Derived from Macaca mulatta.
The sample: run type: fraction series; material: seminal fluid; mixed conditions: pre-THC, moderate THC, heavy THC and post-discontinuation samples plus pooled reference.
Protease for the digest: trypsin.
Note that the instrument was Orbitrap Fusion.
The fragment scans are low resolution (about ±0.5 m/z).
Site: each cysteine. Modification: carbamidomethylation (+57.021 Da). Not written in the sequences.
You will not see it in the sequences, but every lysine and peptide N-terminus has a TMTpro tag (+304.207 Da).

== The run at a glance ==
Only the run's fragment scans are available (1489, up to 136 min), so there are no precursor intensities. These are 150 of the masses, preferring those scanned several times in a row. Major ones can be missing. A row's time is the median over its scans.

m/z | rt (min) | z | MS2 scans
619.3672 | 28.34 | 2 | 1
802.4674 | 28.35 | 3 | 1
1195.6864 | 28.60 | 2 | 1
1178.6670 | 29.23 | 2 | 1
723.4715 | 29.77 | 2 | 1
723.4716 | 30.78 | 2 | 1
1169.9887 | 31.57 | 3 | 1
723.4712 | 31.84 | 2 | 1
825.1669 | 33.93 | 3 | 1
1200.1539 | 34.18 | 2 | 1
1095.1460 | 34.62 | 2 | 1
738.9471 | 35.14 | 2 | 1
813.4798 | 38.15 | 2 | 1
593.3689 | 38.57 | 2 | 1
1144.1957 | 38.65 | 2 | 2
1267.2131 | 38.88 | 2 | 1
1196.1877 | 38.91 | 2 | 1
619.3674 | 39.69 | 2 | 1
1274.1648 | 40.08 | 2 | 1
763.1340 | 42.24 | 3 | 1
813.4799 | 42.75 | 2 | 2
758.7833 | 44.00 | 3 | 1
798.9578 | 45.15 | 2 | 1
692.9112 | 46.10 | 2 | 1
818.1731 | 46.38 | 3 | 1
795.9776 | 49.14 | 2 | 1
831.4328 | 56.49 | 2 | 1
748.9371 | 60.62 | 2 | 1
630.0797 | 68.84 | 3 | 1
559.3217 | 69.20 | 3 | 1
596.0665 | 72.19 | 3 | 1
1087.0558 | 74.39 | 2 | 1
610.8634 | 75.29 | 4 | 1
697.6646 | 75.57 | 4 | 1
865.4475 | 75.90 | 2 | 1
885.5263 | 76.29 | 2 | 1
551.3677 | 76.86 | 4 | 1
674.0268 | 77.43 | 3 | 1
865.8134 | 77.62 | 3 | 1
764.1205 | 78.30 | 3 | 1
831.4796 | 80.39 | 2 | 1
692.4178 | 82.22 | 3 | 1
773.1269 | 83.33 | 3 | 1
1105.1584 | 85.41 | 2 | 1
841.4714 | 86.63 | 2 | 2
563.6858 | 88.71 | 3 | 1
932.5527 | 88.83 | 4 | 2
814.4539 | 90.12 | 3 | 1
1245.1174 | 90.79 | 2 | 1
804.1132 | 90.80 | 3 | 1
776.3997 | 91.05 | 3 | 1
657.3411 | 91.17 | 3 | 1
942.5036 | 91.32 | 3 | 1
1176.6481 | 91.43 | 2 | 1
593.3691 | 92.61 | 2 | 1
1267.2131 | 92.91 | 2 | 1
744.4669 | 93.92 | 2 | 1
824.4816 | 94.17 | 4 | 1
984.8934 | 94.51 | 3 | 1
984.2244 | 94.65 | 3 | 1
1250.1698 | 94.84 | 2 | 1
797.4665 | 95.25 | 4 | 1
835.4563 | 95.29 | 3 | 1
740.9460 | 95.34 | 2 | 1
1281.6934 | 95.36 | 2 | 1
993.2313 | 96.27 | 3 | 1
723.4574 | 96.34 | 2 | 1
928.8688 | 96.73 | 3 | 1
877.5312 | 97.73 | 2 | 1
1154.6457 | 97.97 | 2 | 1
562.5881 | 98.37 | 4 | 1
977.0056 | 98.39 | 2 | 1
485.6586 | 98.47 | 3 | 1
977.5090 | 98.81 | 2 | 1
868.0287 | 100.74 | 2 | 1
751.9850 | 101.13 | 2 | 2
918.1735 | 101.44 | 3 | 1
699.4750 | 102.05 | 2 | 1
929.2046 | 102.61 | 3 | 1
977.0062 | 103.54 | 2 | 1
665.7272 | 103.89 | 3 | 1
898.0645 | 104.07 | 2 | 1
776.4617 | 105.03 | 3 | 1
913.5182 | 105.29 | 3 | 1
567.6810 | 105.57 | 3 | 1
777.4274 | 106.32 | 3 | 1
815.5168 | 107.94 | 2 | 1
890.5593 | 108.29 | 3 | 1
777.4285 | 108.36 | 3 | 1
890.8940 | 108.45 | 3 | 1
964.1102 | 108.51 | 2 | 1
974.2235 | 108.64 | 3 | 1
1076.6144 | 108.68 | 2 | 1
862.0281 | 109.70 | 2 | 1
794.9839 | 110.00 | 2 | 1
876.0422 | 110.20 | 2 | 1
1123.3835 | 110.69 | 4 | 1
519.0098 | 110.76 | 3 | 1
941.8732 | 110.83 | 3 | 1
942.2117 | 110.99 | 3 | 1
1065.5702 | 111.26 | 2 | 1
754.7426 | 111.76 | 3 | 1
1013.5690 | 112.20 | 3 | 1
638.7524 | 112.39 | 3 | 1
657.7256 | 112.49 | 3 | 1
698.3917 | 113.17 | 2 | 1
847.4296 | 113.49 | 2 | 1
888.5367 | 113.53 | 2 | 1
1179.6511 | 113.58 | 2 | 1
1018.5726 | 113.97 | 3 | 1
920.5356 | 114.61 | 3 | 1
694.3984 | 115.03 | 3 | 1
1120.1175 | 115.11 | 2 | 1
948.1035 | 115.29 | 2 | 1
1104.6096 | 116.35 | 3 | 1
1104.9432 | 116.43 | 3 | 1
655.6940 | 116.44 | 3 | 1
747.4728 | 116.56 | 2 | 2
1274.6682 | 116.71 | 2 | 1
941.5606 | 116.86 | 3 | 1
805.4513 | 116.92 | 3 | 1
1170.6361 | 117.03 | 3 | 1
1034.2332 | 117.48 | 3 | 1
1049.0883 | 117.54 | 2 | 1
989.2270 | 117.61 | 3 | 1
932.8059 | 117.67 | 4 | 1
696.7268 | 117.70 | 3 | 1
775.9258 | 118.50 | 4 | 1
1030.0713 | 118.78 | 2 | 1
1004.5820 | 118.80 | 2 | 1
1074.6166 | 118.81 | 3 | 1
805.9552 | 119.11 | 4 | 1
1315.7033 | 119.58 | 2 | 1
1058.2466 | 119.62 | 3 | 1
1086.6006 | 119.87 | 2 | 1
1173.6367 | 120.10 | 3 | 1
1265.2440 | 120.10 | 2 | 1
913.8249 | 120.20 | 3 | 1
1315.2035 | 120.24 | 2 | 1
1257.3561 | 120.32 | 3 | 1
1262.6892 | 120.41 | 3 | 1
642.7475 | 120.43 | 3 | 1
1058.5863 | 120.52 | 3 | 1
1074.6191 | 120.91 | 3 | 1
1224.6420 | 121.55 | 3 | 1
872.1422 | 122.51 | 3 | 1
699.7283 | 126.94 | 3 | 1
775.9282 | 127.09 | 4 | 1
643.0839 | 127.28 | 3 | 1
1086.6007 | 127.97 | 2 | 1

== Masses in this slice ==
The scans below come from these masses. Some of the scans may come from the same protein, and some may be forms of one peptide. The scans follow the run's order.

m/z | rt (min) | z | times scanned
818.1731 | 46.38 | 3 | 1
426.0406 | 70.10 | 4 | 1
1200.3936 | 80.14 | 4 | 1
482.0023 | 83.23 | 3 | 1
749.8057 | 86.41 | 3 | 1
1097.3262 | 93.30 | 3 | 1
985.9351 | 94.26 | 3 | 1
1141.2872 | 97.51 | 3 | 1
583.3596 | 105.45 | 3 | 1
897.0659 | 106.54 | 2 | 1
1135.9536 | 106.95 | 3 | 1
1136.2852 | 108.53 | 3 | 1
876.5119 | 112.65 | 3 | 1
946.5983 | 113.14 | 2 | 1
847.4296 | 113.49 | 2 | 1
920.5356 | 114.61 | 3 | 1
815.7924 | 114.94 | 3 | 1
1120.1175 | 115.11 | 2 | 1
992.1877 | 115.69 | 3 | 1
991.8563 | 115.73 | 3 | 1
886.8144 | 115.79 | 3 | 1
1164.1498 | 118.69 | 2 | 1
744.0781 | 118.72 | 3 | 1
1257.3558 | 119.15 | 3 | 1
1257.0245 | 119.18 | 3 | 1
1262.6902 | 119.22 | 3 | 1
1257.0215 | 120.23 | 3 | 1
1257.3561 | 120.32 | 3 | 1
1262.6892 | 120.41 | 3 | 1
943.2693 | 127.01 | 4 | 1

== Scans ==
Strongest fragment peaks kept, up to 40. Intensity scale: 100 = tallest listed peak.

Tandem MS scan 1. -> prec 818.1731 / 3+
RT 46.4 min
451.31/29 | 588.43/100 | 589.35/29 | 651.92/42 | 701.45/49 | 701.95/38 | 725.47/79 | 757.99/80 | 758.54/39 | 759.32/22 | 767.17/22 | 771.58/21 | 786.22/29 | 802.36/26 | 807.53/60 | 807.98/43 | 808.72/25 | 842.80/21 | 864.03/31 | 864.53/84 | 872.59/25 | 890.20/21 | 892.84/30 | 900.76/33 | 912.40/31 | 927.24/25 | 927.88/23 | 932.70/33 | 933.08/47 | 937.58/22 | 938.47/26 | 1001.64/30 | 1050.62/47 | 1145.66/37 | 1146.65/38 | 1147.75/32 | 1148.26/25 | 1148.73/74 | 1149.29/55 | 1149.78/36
Plausible peptides: unidentified

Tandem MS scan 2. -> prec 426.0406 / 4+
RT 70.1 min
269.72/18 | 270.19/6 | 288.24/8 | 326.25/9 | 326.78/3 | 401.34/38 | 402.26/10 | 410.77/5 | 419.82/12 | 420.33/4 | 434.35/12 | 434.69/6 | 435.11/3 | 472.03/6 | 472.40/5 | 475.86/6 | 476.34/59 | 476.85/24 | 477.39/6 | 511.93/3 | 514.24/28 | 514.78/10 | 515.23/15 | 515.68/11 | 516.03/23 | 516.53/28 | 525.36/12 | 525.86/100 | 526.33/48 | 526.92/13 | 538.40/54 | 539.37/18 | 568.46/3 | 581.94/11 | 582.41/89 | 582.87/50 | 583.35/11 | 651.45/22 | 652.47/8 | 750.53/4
Plausible peptides: {"KTLVLHLLR": 0.95}
From: ADAM metallopeptidase domain 7 (ADAM7, A0A5K1VF20)
Identified fragments: 525.86 b4 2+, 582.41 b5 2+, 476.34 b3 2+, 538.40 y4, 401.34 y3, 651.45 y5, 269.72 y4 2+, 539.37 y4 13C, 419.82 b2 2+, 402.26 y3 13C, 326.25 y5 2+, 652.47 y5 13C, 288.24 y2, 750.53 y6

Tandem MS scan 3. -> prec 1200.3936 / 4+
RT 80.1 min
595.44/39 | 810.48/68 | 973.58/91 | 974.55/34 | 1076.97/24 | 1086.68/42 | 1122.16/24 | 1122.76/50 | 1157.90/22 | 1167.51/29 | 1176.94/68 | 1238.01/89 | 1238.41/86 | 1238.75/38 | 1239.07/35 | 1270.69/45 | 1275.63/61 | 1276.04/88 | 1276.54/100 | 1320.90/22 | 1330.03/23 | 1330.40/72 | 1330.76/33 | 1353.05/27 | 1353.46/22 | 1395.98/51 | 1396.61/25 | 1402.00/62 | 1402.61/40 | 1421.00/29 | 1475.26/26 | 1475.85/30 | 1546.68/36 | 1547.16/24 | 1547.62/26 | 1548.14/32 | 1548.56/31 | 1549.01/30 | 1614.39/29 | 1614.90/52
Plausible peptides: no peptide assigned

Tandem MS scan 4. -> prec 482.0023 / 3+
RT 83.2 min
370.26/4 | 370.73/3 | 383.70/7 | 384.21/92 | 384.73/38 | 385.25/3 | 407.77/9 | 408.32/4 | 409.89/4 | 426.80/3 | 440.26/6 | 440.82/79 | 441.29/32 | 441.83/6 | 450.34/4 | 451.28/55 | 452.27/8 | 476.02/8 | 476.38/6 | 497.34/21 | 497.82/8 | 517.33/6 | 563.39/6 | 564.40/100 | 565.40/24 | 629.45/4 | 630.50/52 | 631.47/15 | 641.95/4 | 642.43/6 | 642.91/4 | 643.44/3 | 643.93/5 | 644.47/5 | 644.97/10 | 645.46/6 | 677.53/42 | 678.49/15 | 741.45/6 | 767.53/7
Plausible peptides: {"VLLHLLK": 0.80}
Identified fragments: 564.40 y2, 384.21 b4 2+, 440.82 b5 2+, 451.28 y1, 630.50 b3, 677.53 y3, 565.40 y2 13C, 497.34 b6 2+, 631.47 b3 13C, 678.49 y3 13C, 407.77 y4 2+, 476.02 parent-H2O 3+, 452.27 y1 13C, 767.53 b4, 517.33 b2

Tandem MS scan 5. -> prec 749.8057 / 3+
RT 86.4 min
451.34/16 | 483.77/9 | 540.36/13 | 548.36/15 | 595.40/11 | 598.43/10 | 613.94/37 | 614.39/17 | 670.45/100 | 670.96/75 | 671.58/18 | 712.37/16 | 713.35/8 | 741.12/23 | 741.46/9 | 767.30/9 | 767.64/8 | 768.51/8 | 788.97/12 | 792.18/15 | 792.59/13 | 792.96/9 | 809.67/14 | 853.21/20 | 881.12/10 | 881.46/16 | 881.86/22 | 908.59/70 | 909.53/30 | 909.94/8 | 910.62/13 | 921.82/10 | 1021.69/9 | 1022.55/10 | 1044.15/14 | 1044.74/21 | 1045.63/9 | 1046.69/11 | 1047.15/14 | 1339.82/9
Plausible peptides: {"KTQIFLPVNFK": 0.99}
From: NAD(P)(+)--arginine ADP-ribosyltransferase (ART3, A0A5F8AMS9)
Identified fragments: 670.45 b6 2+, 908.59 y5, 613.94 b5 2+, 909.53 y5 13C, 451.34 y1, 712.37 y3, 540.36 b4 2+, 598.43 y2, 1339.82 b6, 483.77 b3 2+, 1021.69 y6, 713.35 y3 13C

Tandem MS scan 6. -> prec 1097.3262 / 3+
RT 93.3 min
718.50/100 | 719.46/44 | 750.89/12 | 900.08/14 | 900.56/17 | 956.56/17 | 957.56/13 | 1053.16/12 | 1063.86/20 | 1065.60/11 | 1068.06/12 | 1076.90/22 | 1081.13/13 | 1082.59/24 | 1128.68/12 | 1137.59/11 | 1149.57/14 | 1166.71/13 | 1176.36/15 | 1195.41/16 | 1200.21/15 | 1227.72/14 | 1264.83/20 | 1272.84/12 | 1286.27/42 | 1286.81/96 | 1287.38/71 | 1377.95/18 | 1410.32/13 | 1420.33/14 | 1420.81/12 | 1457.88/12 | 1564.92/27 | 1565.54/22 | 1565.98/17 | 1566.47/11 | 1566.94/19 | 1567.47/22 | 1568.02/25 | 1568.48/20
Plausible peptides: {"AIGISNFN(+0.98)HLQVEAILNKPGLK": 0.25, "AIGISN(+0.98)FNHLQVEAILNKPGLK": 0.15, "AIGISNFNHLQ(+0.98)VEAILNKPGLK": 0.10, "AIGISNFNHLQVEAILNKPGLK as its M+1 isotope": 0.05}
From: aldose reductase (EGK_14153, A0A8J8XER5), if the peptide is right
Identified fragments under the best match: 718.50 y4, 1286.81 b18 2+, 719.46 y4 13C, 1264.83 y6, 1377.95 y7, 900.56 b14 2+, 1420.33 b21 2+, 750.89 b11 2+, 1457.88 y21 2+, 1272.84 y17 2+

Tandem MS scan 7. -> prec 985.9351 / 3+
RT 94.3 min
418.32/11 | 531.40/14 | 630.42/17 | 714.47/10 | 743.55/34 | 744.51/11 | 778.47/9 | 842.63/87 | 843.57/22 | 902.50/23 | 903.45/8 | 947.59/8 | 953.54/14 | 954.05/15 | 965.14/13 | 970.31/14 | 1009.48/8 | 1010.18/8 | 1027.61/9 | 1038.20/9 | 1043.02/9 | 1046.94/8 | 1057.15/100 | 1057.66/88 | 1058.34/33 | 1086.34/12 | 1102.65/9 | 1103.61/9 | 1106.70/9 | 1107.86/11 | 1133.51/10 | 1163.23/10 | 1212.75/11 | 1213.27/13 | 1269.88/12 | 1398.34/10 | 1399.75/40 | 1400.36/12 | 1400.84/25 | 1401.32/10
Plausible peptides: {"LIVLVPPSKPTVSIPSSATIGNR as its M+1 isotope": 0.90}
From: Junctional adhesion molecule A (EGK_01518, G7ME82)
Identified fragments: 1057.15 y18 2+, 842.63 b5, 1399.75 y14, 743.55 b4, 902.50 y9, 843.57 b5 13C, 630.42 b3, 531.40 b2, 418.32 b1, 1212.75 y21 2+, 744.51 b4 13C, 1102.65 y11, 778.47 b9 2+, 1027.61 b14 2+, 1106.70 y19 2+, 903.45 y9 13C

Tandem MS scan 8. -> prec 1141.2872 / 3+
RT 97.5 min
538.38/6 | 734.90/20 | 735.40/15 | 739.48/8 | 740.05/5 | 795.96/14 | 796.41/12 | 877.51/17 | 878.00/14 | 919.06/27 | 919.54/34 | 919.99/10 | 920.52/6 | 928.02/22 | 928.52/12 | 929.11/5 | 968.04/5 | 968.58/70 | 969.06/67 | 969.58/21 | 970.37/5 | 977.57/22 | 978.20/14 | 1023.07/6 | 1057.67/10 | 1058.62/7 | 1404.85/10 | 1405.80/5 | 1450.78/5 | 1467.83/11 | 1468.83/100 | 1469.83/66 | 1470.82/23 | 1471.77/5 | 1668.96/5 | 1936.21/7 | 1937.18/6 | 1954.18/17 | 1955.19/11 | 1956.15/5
Plausible peptides: {"KAFCSFQIYTVPWQGTM(+15.99)TLSK": 0.90}
From: Cystatin-C (CST3, O19092)
Identified fragments: 1468.83 y10, 968.58 b11-H2O 2+, 1469.83 y10 13C, 919.06 b10-H2O 2+, 977.57 b11 2+, 928.02 b10 2+, 734.90 y10 2+, 1954.18 b11, 877.51 b9 2+, 795.96 b8 2+, 1955.19 b11 13C, 1057.67 y7, 739.48 b7 2+, 1058.62 y7 13C, 1936.21 b11-H2O, 1937.18 b11-H2O 13C, 538.38 y2, 1450.78 y10-H2O, 1668.96 y12

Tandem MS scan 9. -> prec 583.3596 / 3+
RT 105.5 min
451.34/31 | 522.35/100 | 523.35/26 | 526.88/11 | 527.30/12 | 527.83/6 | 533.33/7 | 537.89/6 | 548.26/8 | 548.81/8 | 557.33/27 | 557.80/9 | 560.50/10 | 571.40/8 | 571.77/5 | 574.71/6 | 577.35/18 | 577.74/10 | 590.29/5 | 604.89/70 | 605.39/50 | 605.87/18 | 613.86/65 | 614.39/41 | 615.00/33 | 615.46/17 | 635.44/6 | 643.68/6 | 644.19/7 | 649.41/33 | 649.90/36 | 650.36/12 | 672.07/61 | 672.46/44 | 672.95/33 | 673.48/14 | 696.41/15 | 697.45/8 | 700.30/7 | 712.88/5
Plausible peptides: {"FSFLVNTLAK": 0.65}
From: BPI fold-containing family B member 1 (BPIFB1, A0A5F8A3R2), if the peptide is right
Identified fragments: 522.35 y2, 613.86 b8 2+, 605.39 y8 2+, 451.34 y1, 557.33 b7 2+, 523.35 y2 13C, 577.74 parent-H2O 3+, 635.44 y3

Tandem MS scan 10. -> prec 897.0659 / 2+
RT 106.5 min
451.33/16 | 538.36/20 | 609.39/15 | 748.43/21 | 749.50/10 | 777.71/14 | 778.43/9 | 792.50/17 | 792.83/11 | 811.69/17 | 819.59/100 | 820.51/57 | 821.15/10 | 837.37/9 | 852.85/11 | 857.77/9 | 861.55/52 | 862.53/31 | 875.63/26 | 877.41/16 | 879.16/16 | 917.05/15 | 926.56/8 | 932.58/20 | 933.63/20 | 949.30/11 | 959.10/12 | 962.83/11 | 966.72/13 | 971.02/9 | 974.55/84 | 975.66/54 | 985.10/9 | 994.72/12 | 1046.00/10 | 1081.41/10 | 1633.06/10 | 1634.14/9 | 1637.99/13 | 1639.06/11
Plausible peptides: {"GLCLLLPLASK": 0.99}
From: Glutathione hydrolase (LOC700936, A0A5F7ZVA7)
Identified fragments: 819.59 y5, 974.55 b6, 820.51 y5 13C, 975.66 b6 13C, 861.55 b5, 862.53 b5 13C, 748.43 b4, 538.36 y2, 932.58 y6, 451.33 y1, 609.39 y3, 749.50 b4 13C

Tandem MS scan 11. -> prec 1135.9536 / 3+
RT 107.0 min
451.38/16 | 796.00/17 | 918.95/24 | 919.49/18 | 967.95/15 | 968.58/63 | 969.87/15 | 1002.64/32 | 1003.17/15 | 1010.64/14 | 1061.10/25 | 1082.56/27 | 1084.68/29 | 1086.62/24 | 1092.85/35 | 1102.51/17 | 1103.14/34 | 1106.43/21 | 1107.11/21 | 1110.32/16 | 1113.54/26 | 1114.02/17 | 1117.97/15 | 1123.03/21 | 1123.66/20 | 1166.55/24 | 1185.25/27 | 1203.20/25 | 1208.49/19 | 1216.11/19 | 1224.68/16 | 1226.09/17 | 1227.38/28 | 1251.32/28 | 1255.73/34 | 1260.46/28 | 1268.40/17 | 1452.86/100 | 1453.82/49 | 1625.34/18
Plausible peptides: {"KAFCSFQIYTVPWQGTMTLSK": 0.90}
From: Cystatin-C (CST3, O19092)
Identified fragments: 1452.86 y10, 968.58 b11-H2O 2+, 1453.82 y10 13C, 918.95 b10-H2O 2+, 1102.51 y16 2+, 1226.09 y18 2+, 796.00 b8 2+, 1110.32 b13-H2O 2+, 451.38 y1

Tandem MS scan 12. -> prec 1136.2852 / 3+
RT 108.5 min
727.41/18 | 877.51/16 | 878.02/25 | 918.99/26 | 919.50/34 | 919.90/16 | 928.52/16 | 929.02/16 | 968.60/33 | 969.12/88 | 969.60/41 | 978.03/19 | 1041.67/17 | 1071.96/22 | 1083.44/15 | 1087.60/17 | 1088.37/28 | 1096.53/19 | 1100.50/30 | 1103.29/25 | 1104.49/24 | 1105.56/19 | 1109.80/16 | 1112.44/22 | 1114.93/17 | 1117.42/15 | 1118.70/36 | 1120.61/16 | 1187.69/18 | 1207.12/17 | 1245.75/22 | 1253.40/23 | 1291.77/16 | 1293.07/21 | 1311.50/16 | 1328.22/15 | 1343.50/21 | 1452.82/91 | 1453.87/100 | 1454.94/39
Plausible peptides: {"KAFCSFQ(+0.98)IYTVPWQGTMTLSK": 0.30, "KAFCSFQIYTVPWQ(+0.98)GTMTLSK": 0.05}
Too few site-determining ions to place the modification firmly.
From: Cystatin-C (CST3, O19092), if the peptide is right
Identified fragments under the best match: 1453.87 y10 13C, 1452.82 y10, 969.12 b11-H2O 2+, 919.50 b10-H2O 2+, 1103.29 y16 2+, 878.02 b9 2+, 978.03 b11 2+, 1041.67 y7, 928.52 b10 2+, 1328.22 b17 2+

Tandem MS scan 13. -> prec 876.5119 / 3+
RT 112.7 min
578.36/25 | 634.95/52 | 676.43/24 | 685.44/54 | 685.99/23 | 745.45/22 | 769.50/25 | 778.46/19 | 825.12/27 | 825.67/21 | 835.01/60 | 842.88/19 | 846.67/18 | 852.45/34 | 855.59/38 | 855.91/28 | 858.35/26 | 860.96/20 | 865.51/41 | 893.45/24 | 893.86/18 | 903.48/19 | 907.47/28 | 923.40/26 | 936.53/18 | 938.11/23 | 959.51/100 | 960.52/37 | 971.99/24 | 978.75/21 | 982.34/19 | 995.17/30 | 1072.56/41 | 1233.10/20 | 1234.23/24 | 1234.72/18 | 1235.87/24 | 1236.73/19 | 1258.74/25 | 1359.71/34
Plausible peptides: {"SKFALITWIGENVSGLQR": 0.90}
From: Coactosin-like protein (COTL1, F7F1L7)
Identified fragments: 959.51 y9, 835.01 b9 2+, 685.44 b7 2+, 634.95 b6 2+, 1072.56 y10, 960.52 y9 13C, 1359.71 y12, 1258.74 y11, 578.36 b5 2+, 778.46 b8 2+

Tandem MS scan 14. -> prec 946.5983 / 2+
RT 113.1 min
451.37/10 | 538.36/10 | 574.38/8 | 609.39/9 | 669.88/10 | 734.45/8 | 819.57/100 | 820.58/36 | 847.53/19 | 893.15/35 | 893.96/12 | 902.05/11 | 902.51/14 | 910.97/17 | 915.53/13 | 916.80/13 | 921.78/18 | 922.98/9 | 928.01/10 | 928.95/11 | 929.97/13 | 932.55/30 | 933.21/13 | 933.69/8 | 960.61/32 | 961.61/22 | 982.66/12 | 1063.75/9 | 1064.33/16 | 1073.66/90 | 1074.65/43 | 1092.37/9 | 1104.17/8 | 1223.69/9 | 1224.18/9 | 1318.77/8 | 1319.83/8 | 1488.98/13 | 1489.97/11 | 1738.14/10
Against scan 10, this peptide measures about 99.06 Da heavier. Recurring here: scan 10's y1, y2, y3, y5 and y6. Moved by the same mass: that scan's b4 to 847.53 (b5 here), b5 to 960.61 (b6 here), b6 to 1073.66 (b7 here).
Plausible peptides: {"VGLCLLLPLASK": 0.99}
From: Glutathione hydrolase (LOC700936, A0A5F7ZVA7)
Identified fragments: 819.57 y5, 1073.66 b7, 1074.65 b7 13C, 820.58 y5 13C, 960.61 b6, 932.55 y6, 961.61 b6 13C, 847.53 b5, 1488.98 y11, 915.53 y6-NH3, 1489.97 y11 13C, 451.37 y1, 538.36 y2, 609.39 y3, 734.45 b4, 1319.83 y9 13C, 574.38 b3, 1318.77 y9

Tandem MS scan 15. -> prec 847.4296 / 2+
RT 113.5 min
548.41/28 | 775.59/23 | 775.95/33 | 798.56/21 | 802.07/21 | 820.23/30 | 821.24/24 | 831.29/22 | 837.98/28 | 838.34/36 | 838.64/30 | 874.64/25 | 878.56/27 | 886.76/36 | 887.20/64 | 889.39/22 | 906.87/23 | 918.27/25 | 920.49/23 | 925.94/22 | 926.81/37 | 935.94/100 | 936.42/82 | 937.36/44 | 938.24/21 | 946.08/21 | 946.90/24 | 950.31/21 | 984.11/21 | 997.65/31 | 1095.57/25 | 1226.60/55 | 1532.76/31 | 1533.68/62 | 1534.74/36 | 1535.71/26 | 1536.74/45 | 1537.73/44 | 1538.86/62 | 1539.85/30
Plausible peptides: {"YMSAVCWLFGR": 0.90}
From: Sialate O-acetylesterase (EGK_07044, G7NCV8)
Identified fragments: 1226.60 y10, 838.64 parent-H2O 2+, 548.41 y9 2+, 1095.57 y9, 920.49 y7-NH3

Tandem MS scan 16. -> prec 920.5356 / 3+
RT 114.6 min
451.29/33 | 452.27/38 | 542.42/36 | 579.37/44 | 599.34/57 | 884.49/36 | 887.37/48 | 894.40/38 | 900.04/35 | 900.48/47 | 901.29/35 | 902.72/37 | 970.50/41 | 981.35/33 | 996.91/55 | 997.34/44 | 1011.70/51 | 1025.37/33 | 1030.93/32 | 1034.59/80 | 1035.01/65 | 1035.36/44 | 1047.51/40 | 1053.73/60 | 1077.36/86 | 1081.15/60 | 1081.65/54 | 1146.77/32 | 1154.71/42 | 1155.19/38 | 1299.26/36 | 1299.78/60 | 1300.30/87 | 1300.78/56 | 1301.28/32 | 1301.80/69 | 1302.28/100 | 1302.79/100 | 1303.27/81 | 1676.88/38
Plausible peptides: {"FFPFGFVQLSSDLSKK": 0.95}
From: Sialate O-acetylesterase (EGK_07044, G7NCV8)
Identified fragments: 1081.15 y14 2+, 599.34 b2, 900.48 b5, 1154.71 y15 2+, 970.50 y3, 1047.51 b6, 1676.88 b12, 452.27 b1, 542.42 y4 2+, 451.29 y1

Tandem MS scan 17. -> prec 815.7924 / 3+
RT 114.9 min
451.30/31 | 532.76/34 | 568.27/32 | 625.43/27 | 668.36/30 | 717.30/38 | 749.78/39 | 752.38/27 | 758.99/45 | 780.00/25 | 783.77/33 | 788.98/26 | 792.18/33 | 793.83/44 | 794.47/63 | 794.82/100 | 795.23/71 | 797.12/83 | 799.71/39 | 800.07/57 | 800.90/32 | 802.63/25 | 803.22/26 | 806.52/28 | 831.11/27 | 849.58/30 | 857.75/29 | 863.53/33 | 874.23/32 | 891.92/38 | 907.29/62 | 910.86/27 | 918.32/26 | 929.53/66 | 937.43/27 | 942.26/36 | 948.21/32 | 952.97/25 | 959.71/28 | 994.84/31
Plausible peptides: {"LTPFMLGALVAM(+15.99)YEHK": 0.45, "LTPFM(+15.99)LGALVAMYEHK": 0.10}
Too few site-determining ions to place the modification firmly.
From: Glucose-6-phosphate isomerase (GPI, A0A1D5Q5F5), if the peptide is right
Identified fragments under the best match: 929.53 b14 2+, 717.30 y3, 783.77 b12 2+, 568.27 b8 2+, 451.30 y1

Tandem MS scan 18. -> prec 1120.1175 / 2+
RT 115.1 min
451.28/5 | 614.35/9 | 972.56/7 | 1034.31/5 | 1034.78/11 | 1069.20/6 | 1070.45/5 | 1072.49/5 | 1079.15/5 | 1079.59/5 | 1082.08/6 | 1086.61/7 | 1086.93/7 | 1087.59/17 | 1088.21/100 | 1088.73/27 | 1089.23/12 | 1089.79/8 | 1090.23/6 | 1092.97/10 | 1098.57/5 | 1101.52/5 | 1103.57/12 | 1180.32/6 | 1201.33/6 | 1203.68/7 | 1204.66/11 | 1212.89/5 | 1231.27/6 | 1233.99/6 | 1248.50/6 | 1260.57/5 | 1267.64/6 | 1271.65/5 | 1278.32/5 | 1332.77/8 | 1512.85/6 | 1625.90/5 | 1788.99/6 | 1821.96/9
Plausible peptides: {"IWGM(+15.99)VNFVNMIYK": 0.90}
From: ADAM metallopeptidase domain 7 (ADAM7, A0A5K1VF20)
Identified fragments: 614.35 y2, 1821.96 y12, 1332.77 y8, 972.56 y5, 1788.99 b12, 1267.64 b8, 1512.85 b10, 1625.90 b11, 451.28 y1

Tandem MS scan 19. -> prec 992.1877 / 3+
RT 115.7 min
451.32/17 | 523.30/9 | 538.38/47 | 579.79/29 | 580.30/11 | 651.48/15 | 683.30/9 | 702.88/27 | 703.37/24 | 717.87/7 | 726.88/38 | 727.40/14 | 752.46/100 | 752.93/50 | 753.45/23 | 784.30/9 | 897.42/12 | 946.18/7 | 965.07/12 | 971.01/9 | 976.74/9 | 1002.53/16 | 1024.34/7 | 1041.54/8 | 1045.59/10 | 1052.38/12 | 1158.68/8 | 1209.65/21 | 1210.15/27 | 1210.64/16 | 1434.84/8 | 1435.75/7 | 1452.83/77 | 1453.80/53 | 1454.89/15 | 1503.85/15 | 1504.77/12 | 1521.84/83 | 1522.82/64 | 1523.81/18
Plausible peptides: {"AFCSFQIYTVPWQGTMTLSK as its M+1 isotope": 0.98}
From: Cystatin-C (CST3, O19092)
Identified fragments: 752.46 y4, 1521.84 b10, 1452.83 y10, 1522.82 b10 13C, 1453.80 y10 13C, 538.38 y2, 726.88 y10 2+, 579.79 b7 2+, 1209.65 b18-H2O 2+, 451.32 y1, 1503.85 b10-H2O, 651.48 y3, 965.07 y14 2+, 1504.77 b10-H2O 13C, 1045.59 b6, 683.30 b3, 523.30 b2, 1041.54 y7, 1158.68 b7, 1434.84 y10-H2O, 717.87 y10-H2O 2+

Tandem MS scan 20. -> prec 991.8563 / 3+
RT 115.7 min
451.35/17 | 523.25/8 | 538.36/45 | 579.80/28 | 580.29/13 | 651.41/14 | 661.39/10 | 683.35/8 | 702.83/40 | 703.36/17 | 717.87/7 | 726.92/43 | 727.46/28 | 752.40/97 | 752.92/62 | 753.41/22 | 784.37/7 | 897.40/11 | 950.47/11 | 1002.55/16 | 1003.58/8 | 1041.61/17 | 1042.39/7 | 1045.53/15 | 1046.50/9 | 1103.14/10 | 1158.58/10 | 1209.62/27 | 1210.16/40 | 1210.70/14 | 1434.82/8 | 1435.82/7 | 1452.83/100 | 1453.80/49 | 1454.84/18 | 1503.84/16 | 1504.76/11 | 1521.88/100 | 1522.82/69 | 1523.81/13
Against scan 11, the neutral mass is about 432.29 Da lighter. Recurring here: scan 11's y1 and y10. Moved by the same mass, divided by the ion's charge: scan 11's b8 2+ to 579.80 (b7 2+ here).
Plausible peptides: {"AFCSFQIYTVPWQGTMTLSK": 0.99}
From: Cystatin-C (CST3, O19092)
Identified fragments: 1521.88 b10, 1452.83 y10, 1522.82 b10 13C, 1453.80 y10 13C, 538.36 y2, 726.92 y10 2+, 579.80 b7 2+, 1209.62 b18-H2O 2+, 451.35 y1, 1041.61 y7, 1503.84 b10-H2O, 1045.53 b6, 651.41 y3, 1504.76 b10-H2O 13C, 661.39 b8 2+, 1158.58 b7, 1046.50 b6 13C, 523.25 b2, 683.35 b3, 1434.82 y10-H2O, 717.87 y10-H2O 2+

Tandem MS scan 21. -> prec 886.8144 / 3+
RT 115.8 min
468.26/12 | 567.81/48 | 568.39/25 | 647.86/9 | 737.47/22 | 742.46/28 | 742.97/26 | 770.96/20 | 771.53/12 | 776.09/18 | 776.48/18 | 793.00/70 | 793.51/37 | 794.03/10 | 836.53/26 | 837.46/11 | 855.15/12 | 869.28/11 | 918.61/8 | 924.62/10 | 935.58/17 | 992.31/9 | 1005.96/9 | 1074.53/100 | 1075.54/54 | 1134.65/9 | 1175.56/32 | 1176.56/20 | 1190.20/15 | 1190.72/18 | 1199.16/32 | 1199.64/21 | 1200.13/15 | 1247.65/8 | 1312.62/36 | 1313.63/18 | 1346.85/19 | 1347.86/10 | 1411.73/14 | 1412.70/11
Plausible peptides: {"TFIAVVQAIVHTPGGWAAASDSR": 0.90}
From: Glutathione hydrolase (LOC700936, A0A5F7ZVA7)
Identified fragments: 1074.53 y11, 793.00 b12 2+, 1075.54 y11 13C, 567.81 b8 2+, 1312.62 y13, 1175.56 y12, 1199.16 b21 2+, 742.46 b11 2+, 836.53 b5, 737.47 b4, 1176.56 y12 13C, 1346.85 b10, 1313.63 y13 13C, 935.58 b6, 1190.20 b21-H2O 2+, 1411.73 y14, 1412.70 y14 13C, 837.46 b5 13C, 1347.86 b10 13C, 647.86 y13-H2O 2+, 1134.65 b8, 1247.65 b9

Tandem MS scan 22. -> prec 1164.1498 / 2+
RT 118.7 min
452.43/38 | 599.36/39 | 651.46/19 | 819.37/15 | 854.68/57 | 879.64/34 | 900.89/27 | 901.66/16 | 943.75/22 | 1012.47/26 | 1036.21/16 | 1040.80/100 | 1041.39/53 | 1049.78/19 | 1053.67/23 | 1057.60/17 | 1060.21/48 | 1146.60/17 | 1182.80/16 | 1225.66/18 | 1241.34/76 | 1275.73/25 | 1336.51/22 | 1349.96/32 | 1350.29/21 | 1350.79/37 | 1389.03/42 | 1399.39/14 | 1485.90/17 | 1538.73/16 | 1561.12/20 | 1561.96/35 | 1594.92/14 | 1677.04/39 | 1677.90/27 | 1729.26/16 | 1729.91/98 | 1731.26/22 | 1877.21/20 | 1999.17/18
Against scan 16, the neutral mass is about 432.30 Da lighter. The peaks in common include that scan's b1, b2, b5 and b12.
Plausible peptides: {"FFPFGFVQLSSDLSK": 0.75}
From: Sialate O-acetylesterase (EGK_07044, G7NCV8), if the peptide is right
Identified fragments: 599.36 b2, 1677.04 b12, 452.43 b1, 1561.96 b11, 1677.90 b12 13C, 900.89 b5, 1053.67 y7, 1877.21 b14, 651.46 y3, 1146.60 b7, 1729.26 y13

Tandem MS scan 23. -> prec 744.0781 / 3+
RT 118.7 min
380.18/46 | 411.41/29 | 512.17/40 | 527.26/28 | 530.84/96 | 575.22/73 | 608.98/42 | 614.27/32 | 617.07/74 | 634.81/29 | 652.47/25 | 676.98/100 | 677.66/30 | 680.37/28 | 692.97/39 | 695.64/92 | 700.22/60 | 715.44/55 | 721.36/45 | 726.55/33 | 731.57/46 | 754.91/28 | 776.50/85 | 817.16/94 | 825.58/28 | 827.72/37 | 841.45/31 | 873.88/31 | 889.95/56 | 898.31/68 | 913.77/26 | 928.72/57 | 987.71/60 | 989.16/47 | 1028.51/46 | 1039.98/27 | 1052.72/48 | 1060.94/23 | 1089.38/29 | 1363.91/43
Plausible peptides: {"IIEVIDAIMTTAQSHQR": 0.90}
From: ATP-dependent 6-phosphofructokinase (PFKP, H9FVT1)
Identified fragments: 987.71 b6, 928.72 y8, 827.72 y7, 726.55 y6, 527.26 y4

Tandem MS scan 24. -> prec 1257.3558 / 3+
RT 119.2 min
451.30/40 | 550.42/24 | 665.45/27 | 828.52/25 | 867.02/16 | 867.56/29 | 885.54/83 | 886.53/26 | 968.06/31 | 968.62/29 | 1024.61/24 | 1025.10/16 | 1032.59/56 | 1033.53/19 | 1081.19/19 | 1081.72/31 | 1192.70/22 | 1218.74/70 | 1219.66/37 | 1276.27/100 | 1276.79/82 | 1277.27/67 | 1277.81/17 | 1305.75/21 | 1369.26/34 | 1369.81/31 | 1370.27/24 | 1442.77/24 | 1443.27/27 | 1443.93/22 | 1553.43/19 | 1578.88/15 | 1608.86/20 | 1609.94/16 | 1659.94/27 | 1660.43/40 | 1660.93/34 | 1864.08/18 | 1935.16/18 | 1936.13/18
Plausible peptides: {"MVVGASGGTQITTATALAIIYNLWFGYDVK as its M+1 isotope": 0.85, "MVVGASGGTQITTATALAIIYN(+0.98)LWFGYDVK": 0.05}
The extra dalton could be deamidation or an isotope peak.
From: Glutathione hydrolase (LOC700936, A0A5F7ZVA7)
Identified fragments under the best match: 1276.27 b23 2+, 885.54 y5, 1218.74 y7, 1032.59 y6, 451.30 y1, 1369.26 b24 2+, 968.06 b18 2+, 867.56 y5-H2O, 665.45 y3, 1443.27 b25 2+, 1659.94 b29 2+, 886.53 y5 13C, 828.52 y4, 550.42 y2, 1024.61 b19 2+, 1192.70 b10, 1305.75 b11, 1608.86 y10, 1081.19 b20 2+, 1033.53 y6 13C, 1935.16 b18, 1864.08 b17, 1936.13 b18 13C, 1609.94 y10 13C, 867.02 b16-H2O 2+, 1578.88 b14

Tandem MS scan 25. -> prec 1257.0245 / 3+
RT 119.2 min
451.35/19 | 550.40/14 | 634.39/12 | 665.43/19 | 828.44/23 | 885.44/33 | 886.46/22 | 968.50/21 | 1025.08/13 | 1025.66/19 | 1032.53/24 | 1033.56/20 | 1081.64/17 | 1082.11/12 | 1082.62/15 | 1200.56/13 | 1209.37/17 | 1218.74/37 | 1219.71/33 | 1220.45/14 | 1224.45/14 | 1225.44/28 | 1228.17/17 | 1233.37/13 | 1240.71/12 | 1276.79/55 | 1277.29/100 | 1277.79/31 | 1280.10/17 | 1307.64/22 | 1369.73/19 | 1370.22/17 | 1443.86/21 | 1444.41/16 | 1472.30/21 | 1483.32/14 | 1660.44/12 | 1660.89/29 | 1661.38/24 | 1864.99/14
Plausible peptides: {"MVVGASGGTQITTATALAIIYNLWFGYDVK": 0.90}
From: Glutathione hydrolase (LOC700936, A0A5F7ZVA7)
Identified fragments: 1218.74 y7, 885.44 y5, 1032.53 y6, 828.44 y4, 886.46 y5 13C, 968.50 b18 2+, 1033.56 y6 13C, 451.35 y1, 1369.73 b24 2+, 665.43 y3, 550.40 y2, 1200.56 y7-H2O, 634.39 b3

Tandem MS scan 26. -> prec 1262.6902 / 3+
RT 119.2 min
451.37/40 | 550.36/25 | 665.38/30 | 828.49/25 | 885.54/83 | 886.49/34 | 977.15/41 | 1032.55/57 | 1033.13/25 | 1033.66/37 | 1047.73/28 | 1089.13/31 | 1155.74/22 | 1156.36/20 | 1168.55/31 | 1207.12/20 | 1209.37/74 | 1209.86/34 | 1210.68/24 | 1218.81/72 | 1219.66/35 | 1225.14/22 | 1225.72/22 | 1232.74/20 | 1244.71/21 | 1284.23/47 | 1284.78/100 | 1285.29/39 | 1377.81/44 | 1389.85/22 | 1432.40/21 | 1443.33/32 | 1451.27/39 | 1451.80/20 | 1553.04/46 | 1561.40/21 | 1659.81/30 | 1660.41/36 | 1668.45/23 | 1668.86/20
Plausible peptides: {"M(+15.99)VVGASGGTQ(+0.98)ITTATALAIIYNLWFGYDVK": 0.45, "M(+15.99)VVGASGGTQITTATALAIIYN(+0.98)LWFGYDVK": 0.20, "M(+15.99)VVGASGGTQITTATALAIIYNLWFGYDVK as its M+1 isotope": 0.10}
From: Glutathione hydrolase (LOC700936, A0A5F7ZVA7), if the peptide is right
Identified fragments under the best match: 1284.78 b23 2+, 885.54 y5, 1218.81 y7, 1032.55 y6, 1377.81 b24 2+, 451.37 y1, 1451.27 b25 2+, 1219.66 y7 13C, 886.49 y5 13C, 665.38 y3, 550.36 y2, 828.49 y4, 1033.13 b19 2+, 1561.40 b27 2+, 1232.74 y19 2+, 1668.86 b29 2+ or a15

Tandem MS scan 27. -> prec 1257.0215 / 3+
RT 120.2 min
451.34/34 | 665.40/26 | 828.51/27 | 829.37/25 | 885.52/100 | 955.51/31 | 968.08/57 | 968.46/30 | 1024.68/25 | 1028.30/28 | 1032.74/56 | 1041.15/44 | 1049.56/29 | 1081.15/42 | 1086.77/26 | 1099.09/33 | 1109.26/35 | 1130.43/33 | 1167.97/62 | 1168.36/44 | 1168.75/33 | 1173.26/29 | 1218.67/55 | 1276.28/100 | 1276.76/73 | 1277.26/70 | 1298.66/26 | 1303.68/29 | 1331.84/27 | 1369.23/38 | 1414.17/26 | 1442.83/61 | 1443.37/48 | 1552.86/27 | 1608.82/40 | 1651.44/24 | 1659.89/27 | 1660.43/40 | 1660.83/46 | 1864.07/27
The same precursor as scan 25. Shared peaks include that scan's b18 2+, y1, y3, y4, y5, y6 and y7.
Plausible peptides: {"MVVGASGGTQITTATALAIIYNLWFGYDVK": 0.90}
From: Glutathione hydrolase (LOC700936, A0A5F7ZVA7)
Identified fragments: 1276.28 b23 2+, 885.52 y5, 1442.83 b25 2+, 968.08 b18 2+, 1032.74 y6, 1218.67 y7, 1081.15 b20 2+, 1608.82 y10, 1369.23 b24 2+, 451.34 y1, 1173.26 y18-H2O 2+, 828.51 y4, 1552.86 b27 2+, 1864.07 b17, 1331.84 y8, 1659.89 b29 2+, 665.40 y3, 1024.68 b19 2+

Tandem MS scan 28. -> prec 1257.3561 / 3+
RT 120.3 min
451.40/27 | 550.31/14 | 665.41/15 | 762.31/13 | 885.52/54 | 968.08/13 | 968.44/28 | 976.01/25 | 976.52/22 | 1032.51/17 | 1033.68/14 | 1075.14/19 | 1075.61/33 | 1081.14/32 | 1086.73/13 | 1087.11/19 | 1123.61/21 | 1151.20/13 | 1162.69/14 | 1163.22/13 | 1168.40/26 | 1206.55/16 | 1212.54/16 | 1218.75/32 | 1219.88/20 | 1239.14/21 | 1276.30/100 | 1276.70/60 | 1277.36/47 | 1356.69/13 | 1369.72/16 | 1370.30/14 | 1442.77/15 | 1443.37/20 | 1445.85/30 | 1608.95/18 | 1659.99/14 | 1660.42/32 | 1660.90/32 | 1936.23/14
Plausible peptides: {"MVVGASGGTQITTATALAIIYNLWFGYDVK as its M+1 isotope": 0.85, "MVVGASGGTQ(+0.98)ITTATALAIIYNLWFGYDVK": 0.05}
The extra dalton could be deamidation or an isotope peak.
From: Glutathione hydrolase (LOC700936, A0A5F7ZVA7)
Identified fragments under the best match: 1276.30 b23 2+, 885.52 y5, 1218.75 y7, 1081.14 b20 2+, 1445.85 y9, 968.44 b18 2+, 451.40 y1, 1087.11 y16-H2O 2+, 1608.95 y10, 1032.51 y6, 1369.72 b24 2+, 665.41 y3, 1442.77 b25 2+, 550.31 y2, 1659.99 b29 2+, 1033.68 y6 13C, 1162.69 b21 2+

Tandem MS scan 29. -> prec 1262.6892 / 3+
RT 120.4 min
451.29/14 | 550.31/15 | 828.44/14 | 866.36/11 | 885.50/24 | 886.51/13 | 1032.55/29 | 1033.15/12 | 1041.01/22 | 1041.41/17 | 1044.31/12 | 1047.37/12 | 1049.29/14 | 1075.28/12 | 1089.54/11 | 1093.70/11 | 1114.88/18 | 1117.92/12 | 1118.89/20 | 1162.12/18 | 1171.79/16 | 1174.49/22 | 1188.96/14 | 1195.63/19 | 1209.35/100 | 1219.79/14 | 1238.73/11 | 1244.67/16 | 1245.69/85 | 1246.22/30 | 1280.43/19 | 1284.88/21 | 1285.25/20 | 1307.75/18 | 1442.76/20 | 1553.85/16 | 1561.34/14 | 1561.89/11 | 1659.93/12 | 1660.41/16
Plausible peptides: {"M(+15.99)VVGASGGTQITTATALAIIYNLWFGYDVK as its M+1 isotope": 0.30, "M(+15.99)VVGASGGTQ(+0.98)ITTATALAIIYNLWFGYDVK": 0.25, "M(+15.99)VVGASGGTQITTATALAIIYN(+0.98)LWFGYDVK": 0.05}
The extra dalton could be deamidation or an isotope peak.
From: Glutathione hydrolase (LOC700936, A0A5F7ZVA7), if the peptide is right
Identified fragments under the best match: 1032.55 y6, 885.50 y5, 1280.43 y20-H2O 2+, 550.31 y2, 451.29 y1, 828.44 y4, 886.51 y5 13C, 1089.54 b20 2+

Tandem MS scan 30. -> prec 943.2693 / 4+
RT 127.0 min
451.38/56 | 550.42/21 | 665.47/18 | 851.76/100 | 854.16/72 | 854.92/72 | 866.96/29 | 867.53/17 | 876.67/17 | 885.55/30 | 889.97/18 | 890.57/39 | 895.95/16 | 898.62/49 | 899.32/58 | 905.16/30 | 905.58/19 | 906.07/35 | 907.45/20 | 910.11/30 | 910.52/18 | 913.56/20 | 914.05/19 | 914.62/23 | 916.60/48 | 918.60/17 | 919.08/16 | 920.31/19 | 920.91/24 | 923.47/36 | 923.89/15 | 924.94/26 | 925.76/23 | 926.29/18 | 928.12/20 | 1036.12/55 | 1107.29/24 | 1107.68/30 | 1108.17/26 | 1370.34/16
Plausible peptides: {"MVVGASGGTQITTATALAIIYNLWFGYDVK as its M+1 isotope": 0.40, "MVVGASGGTQITTATALAIIYN(+0.98)LWFGYDVK": 0.15}
The extra dalton could be deamidation or an isotope peak.
From: Glutathione hydrolase (LOC700936, A0A5F7ZVA7), if the peptide is right
Identified fragments under the best match: 451.38 y1, 923.47 b17-H2O 2+, 885.55 y5, 866.96 b16-H2O 2+, 550.42 y2, 665.47 y3

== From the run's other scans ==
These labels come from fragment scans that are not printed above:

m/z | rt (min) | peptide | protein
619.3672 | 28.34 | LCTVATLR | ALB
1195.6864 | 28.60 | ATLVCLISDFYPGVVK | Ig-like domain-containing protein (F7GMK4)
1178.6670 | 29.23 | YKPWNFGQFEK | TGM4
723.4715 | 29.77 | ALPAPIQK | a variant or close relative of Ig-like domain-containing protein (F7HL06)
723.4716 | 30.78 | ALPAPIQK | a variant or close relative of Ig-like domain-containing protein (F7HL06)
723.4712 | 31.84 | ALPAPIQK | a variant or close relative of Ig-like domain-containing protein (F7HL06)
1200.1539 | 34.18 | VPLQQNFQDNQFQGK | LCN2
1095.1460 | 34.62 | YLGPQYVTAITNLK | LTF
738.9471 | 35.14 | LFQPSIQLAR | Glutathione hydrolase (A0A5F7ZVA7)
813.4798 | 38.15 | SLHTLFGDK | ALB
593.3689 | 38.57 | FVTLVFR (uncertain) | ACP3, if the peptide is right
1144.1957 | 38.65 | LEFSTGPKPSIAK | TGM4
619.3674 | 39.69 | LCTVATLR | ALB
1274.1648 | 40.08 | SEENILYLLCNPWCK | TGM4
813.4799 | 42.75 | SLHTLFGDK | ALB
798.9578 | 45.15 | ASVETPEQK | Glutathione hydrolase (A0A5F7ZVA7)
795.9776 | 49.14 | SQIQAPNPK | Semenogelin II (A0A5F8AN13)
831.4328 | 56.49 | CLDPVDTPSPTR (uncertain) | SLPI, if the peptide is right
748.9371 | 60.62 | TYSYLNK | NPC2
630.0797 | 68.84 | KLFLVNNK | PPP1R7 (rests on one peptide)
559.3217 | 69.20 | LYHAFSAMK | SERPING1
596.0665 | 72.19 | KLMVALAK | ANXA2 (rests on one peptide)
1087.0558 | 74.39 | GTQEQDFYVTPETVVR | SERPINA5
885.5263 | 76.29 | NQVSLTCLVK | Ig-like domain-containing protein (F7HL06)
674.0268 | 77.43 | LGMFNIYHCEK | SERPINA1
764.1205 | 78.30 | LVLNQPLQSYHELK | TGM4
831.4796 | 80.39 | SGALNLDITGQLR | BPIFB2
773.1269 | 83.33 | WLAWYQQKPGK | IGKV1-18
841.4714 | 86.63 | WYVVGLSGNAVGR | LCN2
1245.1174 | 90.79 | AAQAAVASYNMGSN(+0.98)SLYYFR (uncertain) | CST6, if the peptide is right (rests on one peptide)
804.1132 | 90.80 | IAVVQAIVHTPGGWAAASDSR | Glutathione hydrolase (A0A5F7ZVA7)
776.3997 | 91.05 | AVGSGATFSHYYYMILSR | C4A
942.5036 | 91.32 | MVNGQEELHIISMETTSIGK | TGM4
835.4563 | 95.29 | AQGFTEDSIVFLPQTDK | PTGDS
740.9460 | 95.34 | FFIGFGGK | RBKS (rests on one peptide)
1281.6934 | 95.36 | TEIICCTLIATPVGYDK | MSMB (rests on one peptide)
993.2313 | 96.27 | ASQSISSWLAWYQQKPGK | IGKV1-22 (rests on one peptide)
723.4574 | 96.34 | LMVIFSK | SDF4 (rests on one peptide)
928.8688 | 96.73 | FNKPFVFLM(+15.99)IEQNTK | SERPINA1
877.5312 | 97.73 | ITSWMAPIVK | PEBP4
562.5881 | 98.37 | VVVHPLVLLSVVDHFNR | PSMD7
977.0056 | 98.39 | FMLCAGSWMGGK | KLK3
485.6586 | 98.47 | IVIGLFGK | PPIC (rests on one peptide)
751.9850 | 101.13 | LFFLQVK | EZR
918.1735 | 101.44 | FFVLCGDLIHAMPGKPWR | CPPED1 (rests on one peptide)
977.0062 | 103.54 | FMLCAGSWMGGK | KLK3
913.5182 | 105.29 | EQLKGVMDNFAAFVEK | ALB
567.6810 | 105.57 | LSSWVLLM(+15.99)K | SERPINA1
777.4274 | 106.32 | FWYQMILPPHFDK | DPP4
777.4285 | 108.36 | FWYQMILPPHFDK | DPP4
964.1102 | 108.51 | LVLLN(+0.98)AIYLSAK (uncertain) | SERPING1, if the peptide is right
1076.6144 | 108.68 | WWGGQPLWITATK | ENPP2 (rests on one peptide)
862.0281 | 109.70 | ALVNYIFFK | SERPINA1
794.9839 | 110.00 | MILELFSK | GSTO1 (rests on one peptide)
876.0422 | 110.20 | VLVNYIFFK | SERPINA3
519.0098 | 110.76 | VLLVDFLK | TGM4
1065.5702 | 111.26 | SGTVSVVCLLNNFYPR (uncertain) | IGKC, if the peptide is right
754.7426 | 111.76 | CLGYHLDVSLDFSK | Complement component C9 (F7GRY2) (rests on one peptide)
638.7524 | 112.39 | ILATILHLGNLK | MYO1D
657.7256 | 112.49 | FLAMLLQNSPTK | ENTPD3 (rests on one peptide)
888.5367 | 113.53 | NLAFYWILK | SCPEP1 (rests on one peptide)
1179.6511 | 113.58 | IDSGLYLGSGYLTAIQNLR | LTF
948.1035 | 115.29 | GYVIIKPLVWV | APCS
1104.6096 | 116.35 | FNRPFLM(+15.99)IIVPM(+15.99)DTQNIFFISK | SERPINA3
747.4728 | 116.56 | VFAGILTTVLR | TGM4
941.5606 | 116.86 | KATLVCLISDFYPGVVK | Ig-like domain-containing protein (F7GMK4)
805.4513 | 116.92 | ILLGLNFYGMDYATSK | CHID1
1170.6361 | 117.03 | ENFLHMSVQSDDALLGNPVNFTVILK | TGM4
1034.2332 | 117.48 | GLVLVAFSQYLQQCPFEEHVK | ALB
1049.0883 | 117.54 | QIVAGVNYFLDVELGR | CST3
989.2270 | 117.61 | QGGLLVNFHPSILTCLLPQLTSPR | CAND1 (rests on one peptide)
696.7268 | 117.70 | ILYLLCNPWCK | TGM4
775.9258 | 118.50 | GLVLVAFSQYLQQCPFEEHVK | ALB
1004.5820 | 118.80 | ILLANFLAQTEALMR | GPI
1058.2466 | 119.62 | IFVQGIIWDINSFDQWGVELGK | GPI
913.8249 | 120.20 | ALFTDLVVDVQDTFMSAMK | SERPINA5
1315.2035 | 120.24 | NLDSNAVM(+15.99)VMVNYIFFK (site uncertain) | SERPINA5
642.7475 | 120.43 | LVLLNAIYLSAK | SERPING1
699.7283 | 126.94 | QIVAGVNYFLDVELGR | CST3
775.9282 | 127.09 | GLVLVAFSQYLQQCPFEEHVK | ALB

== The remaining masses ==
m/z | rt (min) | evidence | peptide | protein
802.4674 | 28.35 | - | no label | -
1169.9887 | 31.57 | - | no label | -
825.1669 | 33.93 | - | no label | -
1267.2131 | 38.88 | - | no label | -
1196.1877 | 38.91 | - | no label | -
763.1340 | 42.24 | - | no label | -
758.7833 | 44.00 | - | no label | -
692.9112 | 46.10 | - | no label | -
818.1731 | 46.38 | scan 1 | no label | -
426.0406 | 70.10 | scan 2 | KTLVLHLLR | ADAM7
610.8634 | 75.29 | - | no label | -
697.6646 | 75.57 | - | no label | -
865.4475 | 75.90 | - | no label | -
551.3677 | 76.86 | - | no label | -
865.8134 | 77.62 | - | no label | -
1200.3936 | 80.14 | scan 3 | no label | -
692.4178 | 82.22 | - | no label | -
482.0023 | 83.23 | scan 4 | VLLHLLK (uncertain) | -
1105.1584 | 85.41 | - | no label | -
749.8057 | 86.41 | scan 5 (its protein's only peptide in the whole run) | KTQIFLPVNFK | ART3 (rests on one peptide)
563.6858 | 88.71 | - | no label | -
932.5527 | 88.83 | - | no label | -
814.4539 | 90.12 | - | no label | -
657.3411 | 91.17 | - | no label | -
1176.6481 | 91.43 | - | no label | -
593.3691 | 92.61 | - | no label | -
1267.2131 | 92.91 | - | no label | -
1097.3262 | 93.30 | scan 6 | AIGISNFN(+0.98)HLQVEAILNKPGLK (only a guess) | aldose reductase (A0A8J8XER5), if the peptide is right
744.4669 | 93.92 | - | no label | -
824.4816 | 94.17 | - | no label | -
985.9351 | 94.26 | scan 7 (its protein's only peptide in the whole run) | LIVLVPPSKPTVSIPSSATIGNR as its M+1 isotope | Junctional adhesion molecule A (G7ME82) (rests on one peptide)
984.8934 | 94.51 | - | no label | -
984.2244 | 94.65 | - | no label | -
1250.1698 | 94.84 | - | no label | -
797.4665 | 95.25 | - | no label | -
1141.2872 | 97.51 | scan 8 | KAFCSFQIYTVPWQGTM(+15.99)TLSK | CST3
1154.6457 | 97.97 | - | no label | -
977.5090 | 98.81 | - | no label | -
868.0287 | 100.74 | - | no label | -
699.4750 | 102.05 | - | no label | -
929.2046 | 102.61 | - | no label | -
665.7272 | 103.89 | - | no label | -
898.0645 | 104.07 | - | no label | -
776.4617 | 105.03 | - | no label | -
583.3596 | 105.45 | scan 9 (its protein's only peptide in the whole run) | FSFLVNTLAK (uncertain) | BPIFB1, if the peptide is right (rests on one peptide)
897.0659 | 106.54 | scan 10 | GLCLLLPLASK | Glutathione hydrolase (A0A5F7ZVA7)
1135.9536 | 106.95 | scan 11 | KAFCSFQIYTVPWQGTMTLSK | CST3
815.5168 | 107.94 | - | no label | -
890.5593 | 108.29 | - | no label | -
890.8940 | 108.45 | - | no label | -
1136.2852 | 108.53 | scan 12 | KAFCSFQ(+0.98)IYTVPWQGTMTLSK (only a guess) | CST3, if the peptide is right
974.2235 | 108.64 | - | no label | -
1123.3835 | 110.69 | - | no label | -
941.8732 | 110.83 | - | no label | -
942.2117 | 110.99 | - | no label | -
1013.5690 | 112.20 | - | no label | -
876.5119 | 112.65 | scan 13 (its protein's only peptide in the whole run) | SKFALITWIGENVSGLQR | COTL1 (rests on one peptide)
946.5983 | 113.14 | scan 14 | VGLCLLLPLASK | Glutathione hydrolase (A0A5F7ZVA7)
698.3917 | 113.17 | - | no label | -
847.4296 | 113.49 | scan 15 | YMSAVCWLFGR | Sialate O-acetylesterase (G7NCV8)
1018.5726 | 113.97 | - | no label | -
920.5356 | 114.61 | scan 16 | FFPFGFVQLSSDLSKK | Sialate O-acetylesterase (G7NCV8)
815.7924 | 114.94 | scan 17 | LTPFMLGALVAM(+15.99)YEHK (only a guess) | GPI, if the peptide is right
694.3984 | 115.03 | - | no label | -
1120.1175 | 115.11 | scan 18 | IWGM(+15.99)VNFVNMIYK | ADAM7
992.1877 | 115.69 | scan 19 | AFCSFQIYTVPWQGTMTLSK as its M+1 isotope | CST3
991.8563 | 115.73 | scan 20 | AFCSFQIYTVPWQGTMTLSK | CST3
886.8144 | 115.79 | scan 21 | TFIAVVQAIVHTPGGWAAASDSR | Glutathione hydrolase (A0A5F7ZVA7)
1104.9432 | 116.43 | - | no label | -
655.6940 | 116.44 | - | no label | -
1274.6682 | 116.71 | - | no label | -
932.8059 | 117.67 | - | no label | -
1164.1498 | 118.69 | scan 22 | FFPFGFVQLSSDLSK (uncertain) | Sialate O-acetylesterase (G7NCV8), if the peptide is right
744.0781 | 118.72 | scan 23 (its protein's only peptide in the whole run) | IIEVIDAIMTTAQSHQR | PFKP (rests on one peptide)
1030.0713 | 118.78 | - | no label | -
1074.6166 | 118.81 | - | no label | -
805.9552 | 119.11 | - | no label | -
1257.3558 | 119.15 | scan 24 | MVVGASGGTQITTATALAIIYNLWFGYDVK as its M+1 isotope | Glutathione hydrolase (A0A5F7ZVA7)
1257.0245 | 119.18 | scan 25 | MVVGASGGTQITTATALAIIYNLWFGYDVK | Glutathione hydrolase (A0A5F7ZVA7)
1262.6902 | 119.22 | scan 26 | M(+15.99)VVGASGGTQ(+0.98)ITTATALAIIYNLWFGYDVK (only a guess) | Glutathione hydrolase (A0A5F7ZVA7), if the peptide is right
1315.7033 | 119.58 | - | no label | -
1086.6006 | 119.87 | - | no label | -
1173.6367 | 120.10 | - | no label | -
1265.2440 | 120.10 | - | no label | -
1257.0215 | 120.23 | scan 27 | MVVGASGGTQITTATALAIIYNLWFGYDVK | Glutathione hydrolase (A0A5F7ZVA7)
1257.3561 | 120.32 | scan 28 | MVVGASGGTQITTATALAIIYNLWFGYDVK as its M+1 isotope | Glutathione hydrolase (A0A5F7ZVA7)
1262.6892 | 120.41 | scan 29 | M(+15.99)VVGASGGTQITTATALAIIYNLWFGYDVK as its M+1 isotope (only a guess) | Glutathione hydrolase (A0A5F7ZVA7), if the peptide is right
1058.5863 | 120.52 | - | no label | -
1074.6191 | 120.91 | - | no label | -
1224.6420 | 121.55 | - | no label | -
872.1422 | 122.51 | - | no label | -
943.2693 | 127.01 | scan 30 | MVVGASGGTQITTATALAIIYNLWFGYDVK as its M+1 isotope (only a guess) | Glutathione hydrolase (A0A5F7ZVA7), if the peptide is right
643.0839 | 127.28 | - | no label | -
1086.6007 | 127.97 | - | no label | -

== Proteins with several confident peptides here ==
- Scans 2 and 18: 2 peptides of ADAM metallopeptidase domain 7 (ADAM7, A0A5K1VF20). These scans cover residues 68-76 and 226-238 of its 776 residues.
- Scans 8, 11, 19 and 20: 2 peptides of Cystatin-C (CST3, O19092). These scans cover residues 120-140 of its 146 residues. Scan 12 may belong here too.
- Scans 10, 14, 21, 24, 25, 27 and 28: 4 peptides of Glutathione hydrolase (LOC700936, A0A5F7ZVA7). These scans cover residues 15-26, 462-491 and 534-556 of its 564 residues. Scans 26, 29 and 30 may belong here too.
- Scans 15 and 16: 2 peptides of Sialate O-acetylesterase (EGK_07044, G7NCV8). These scans cover residues 243-253 and 367-382 of its 575 residues. Scan 22 may belong here too.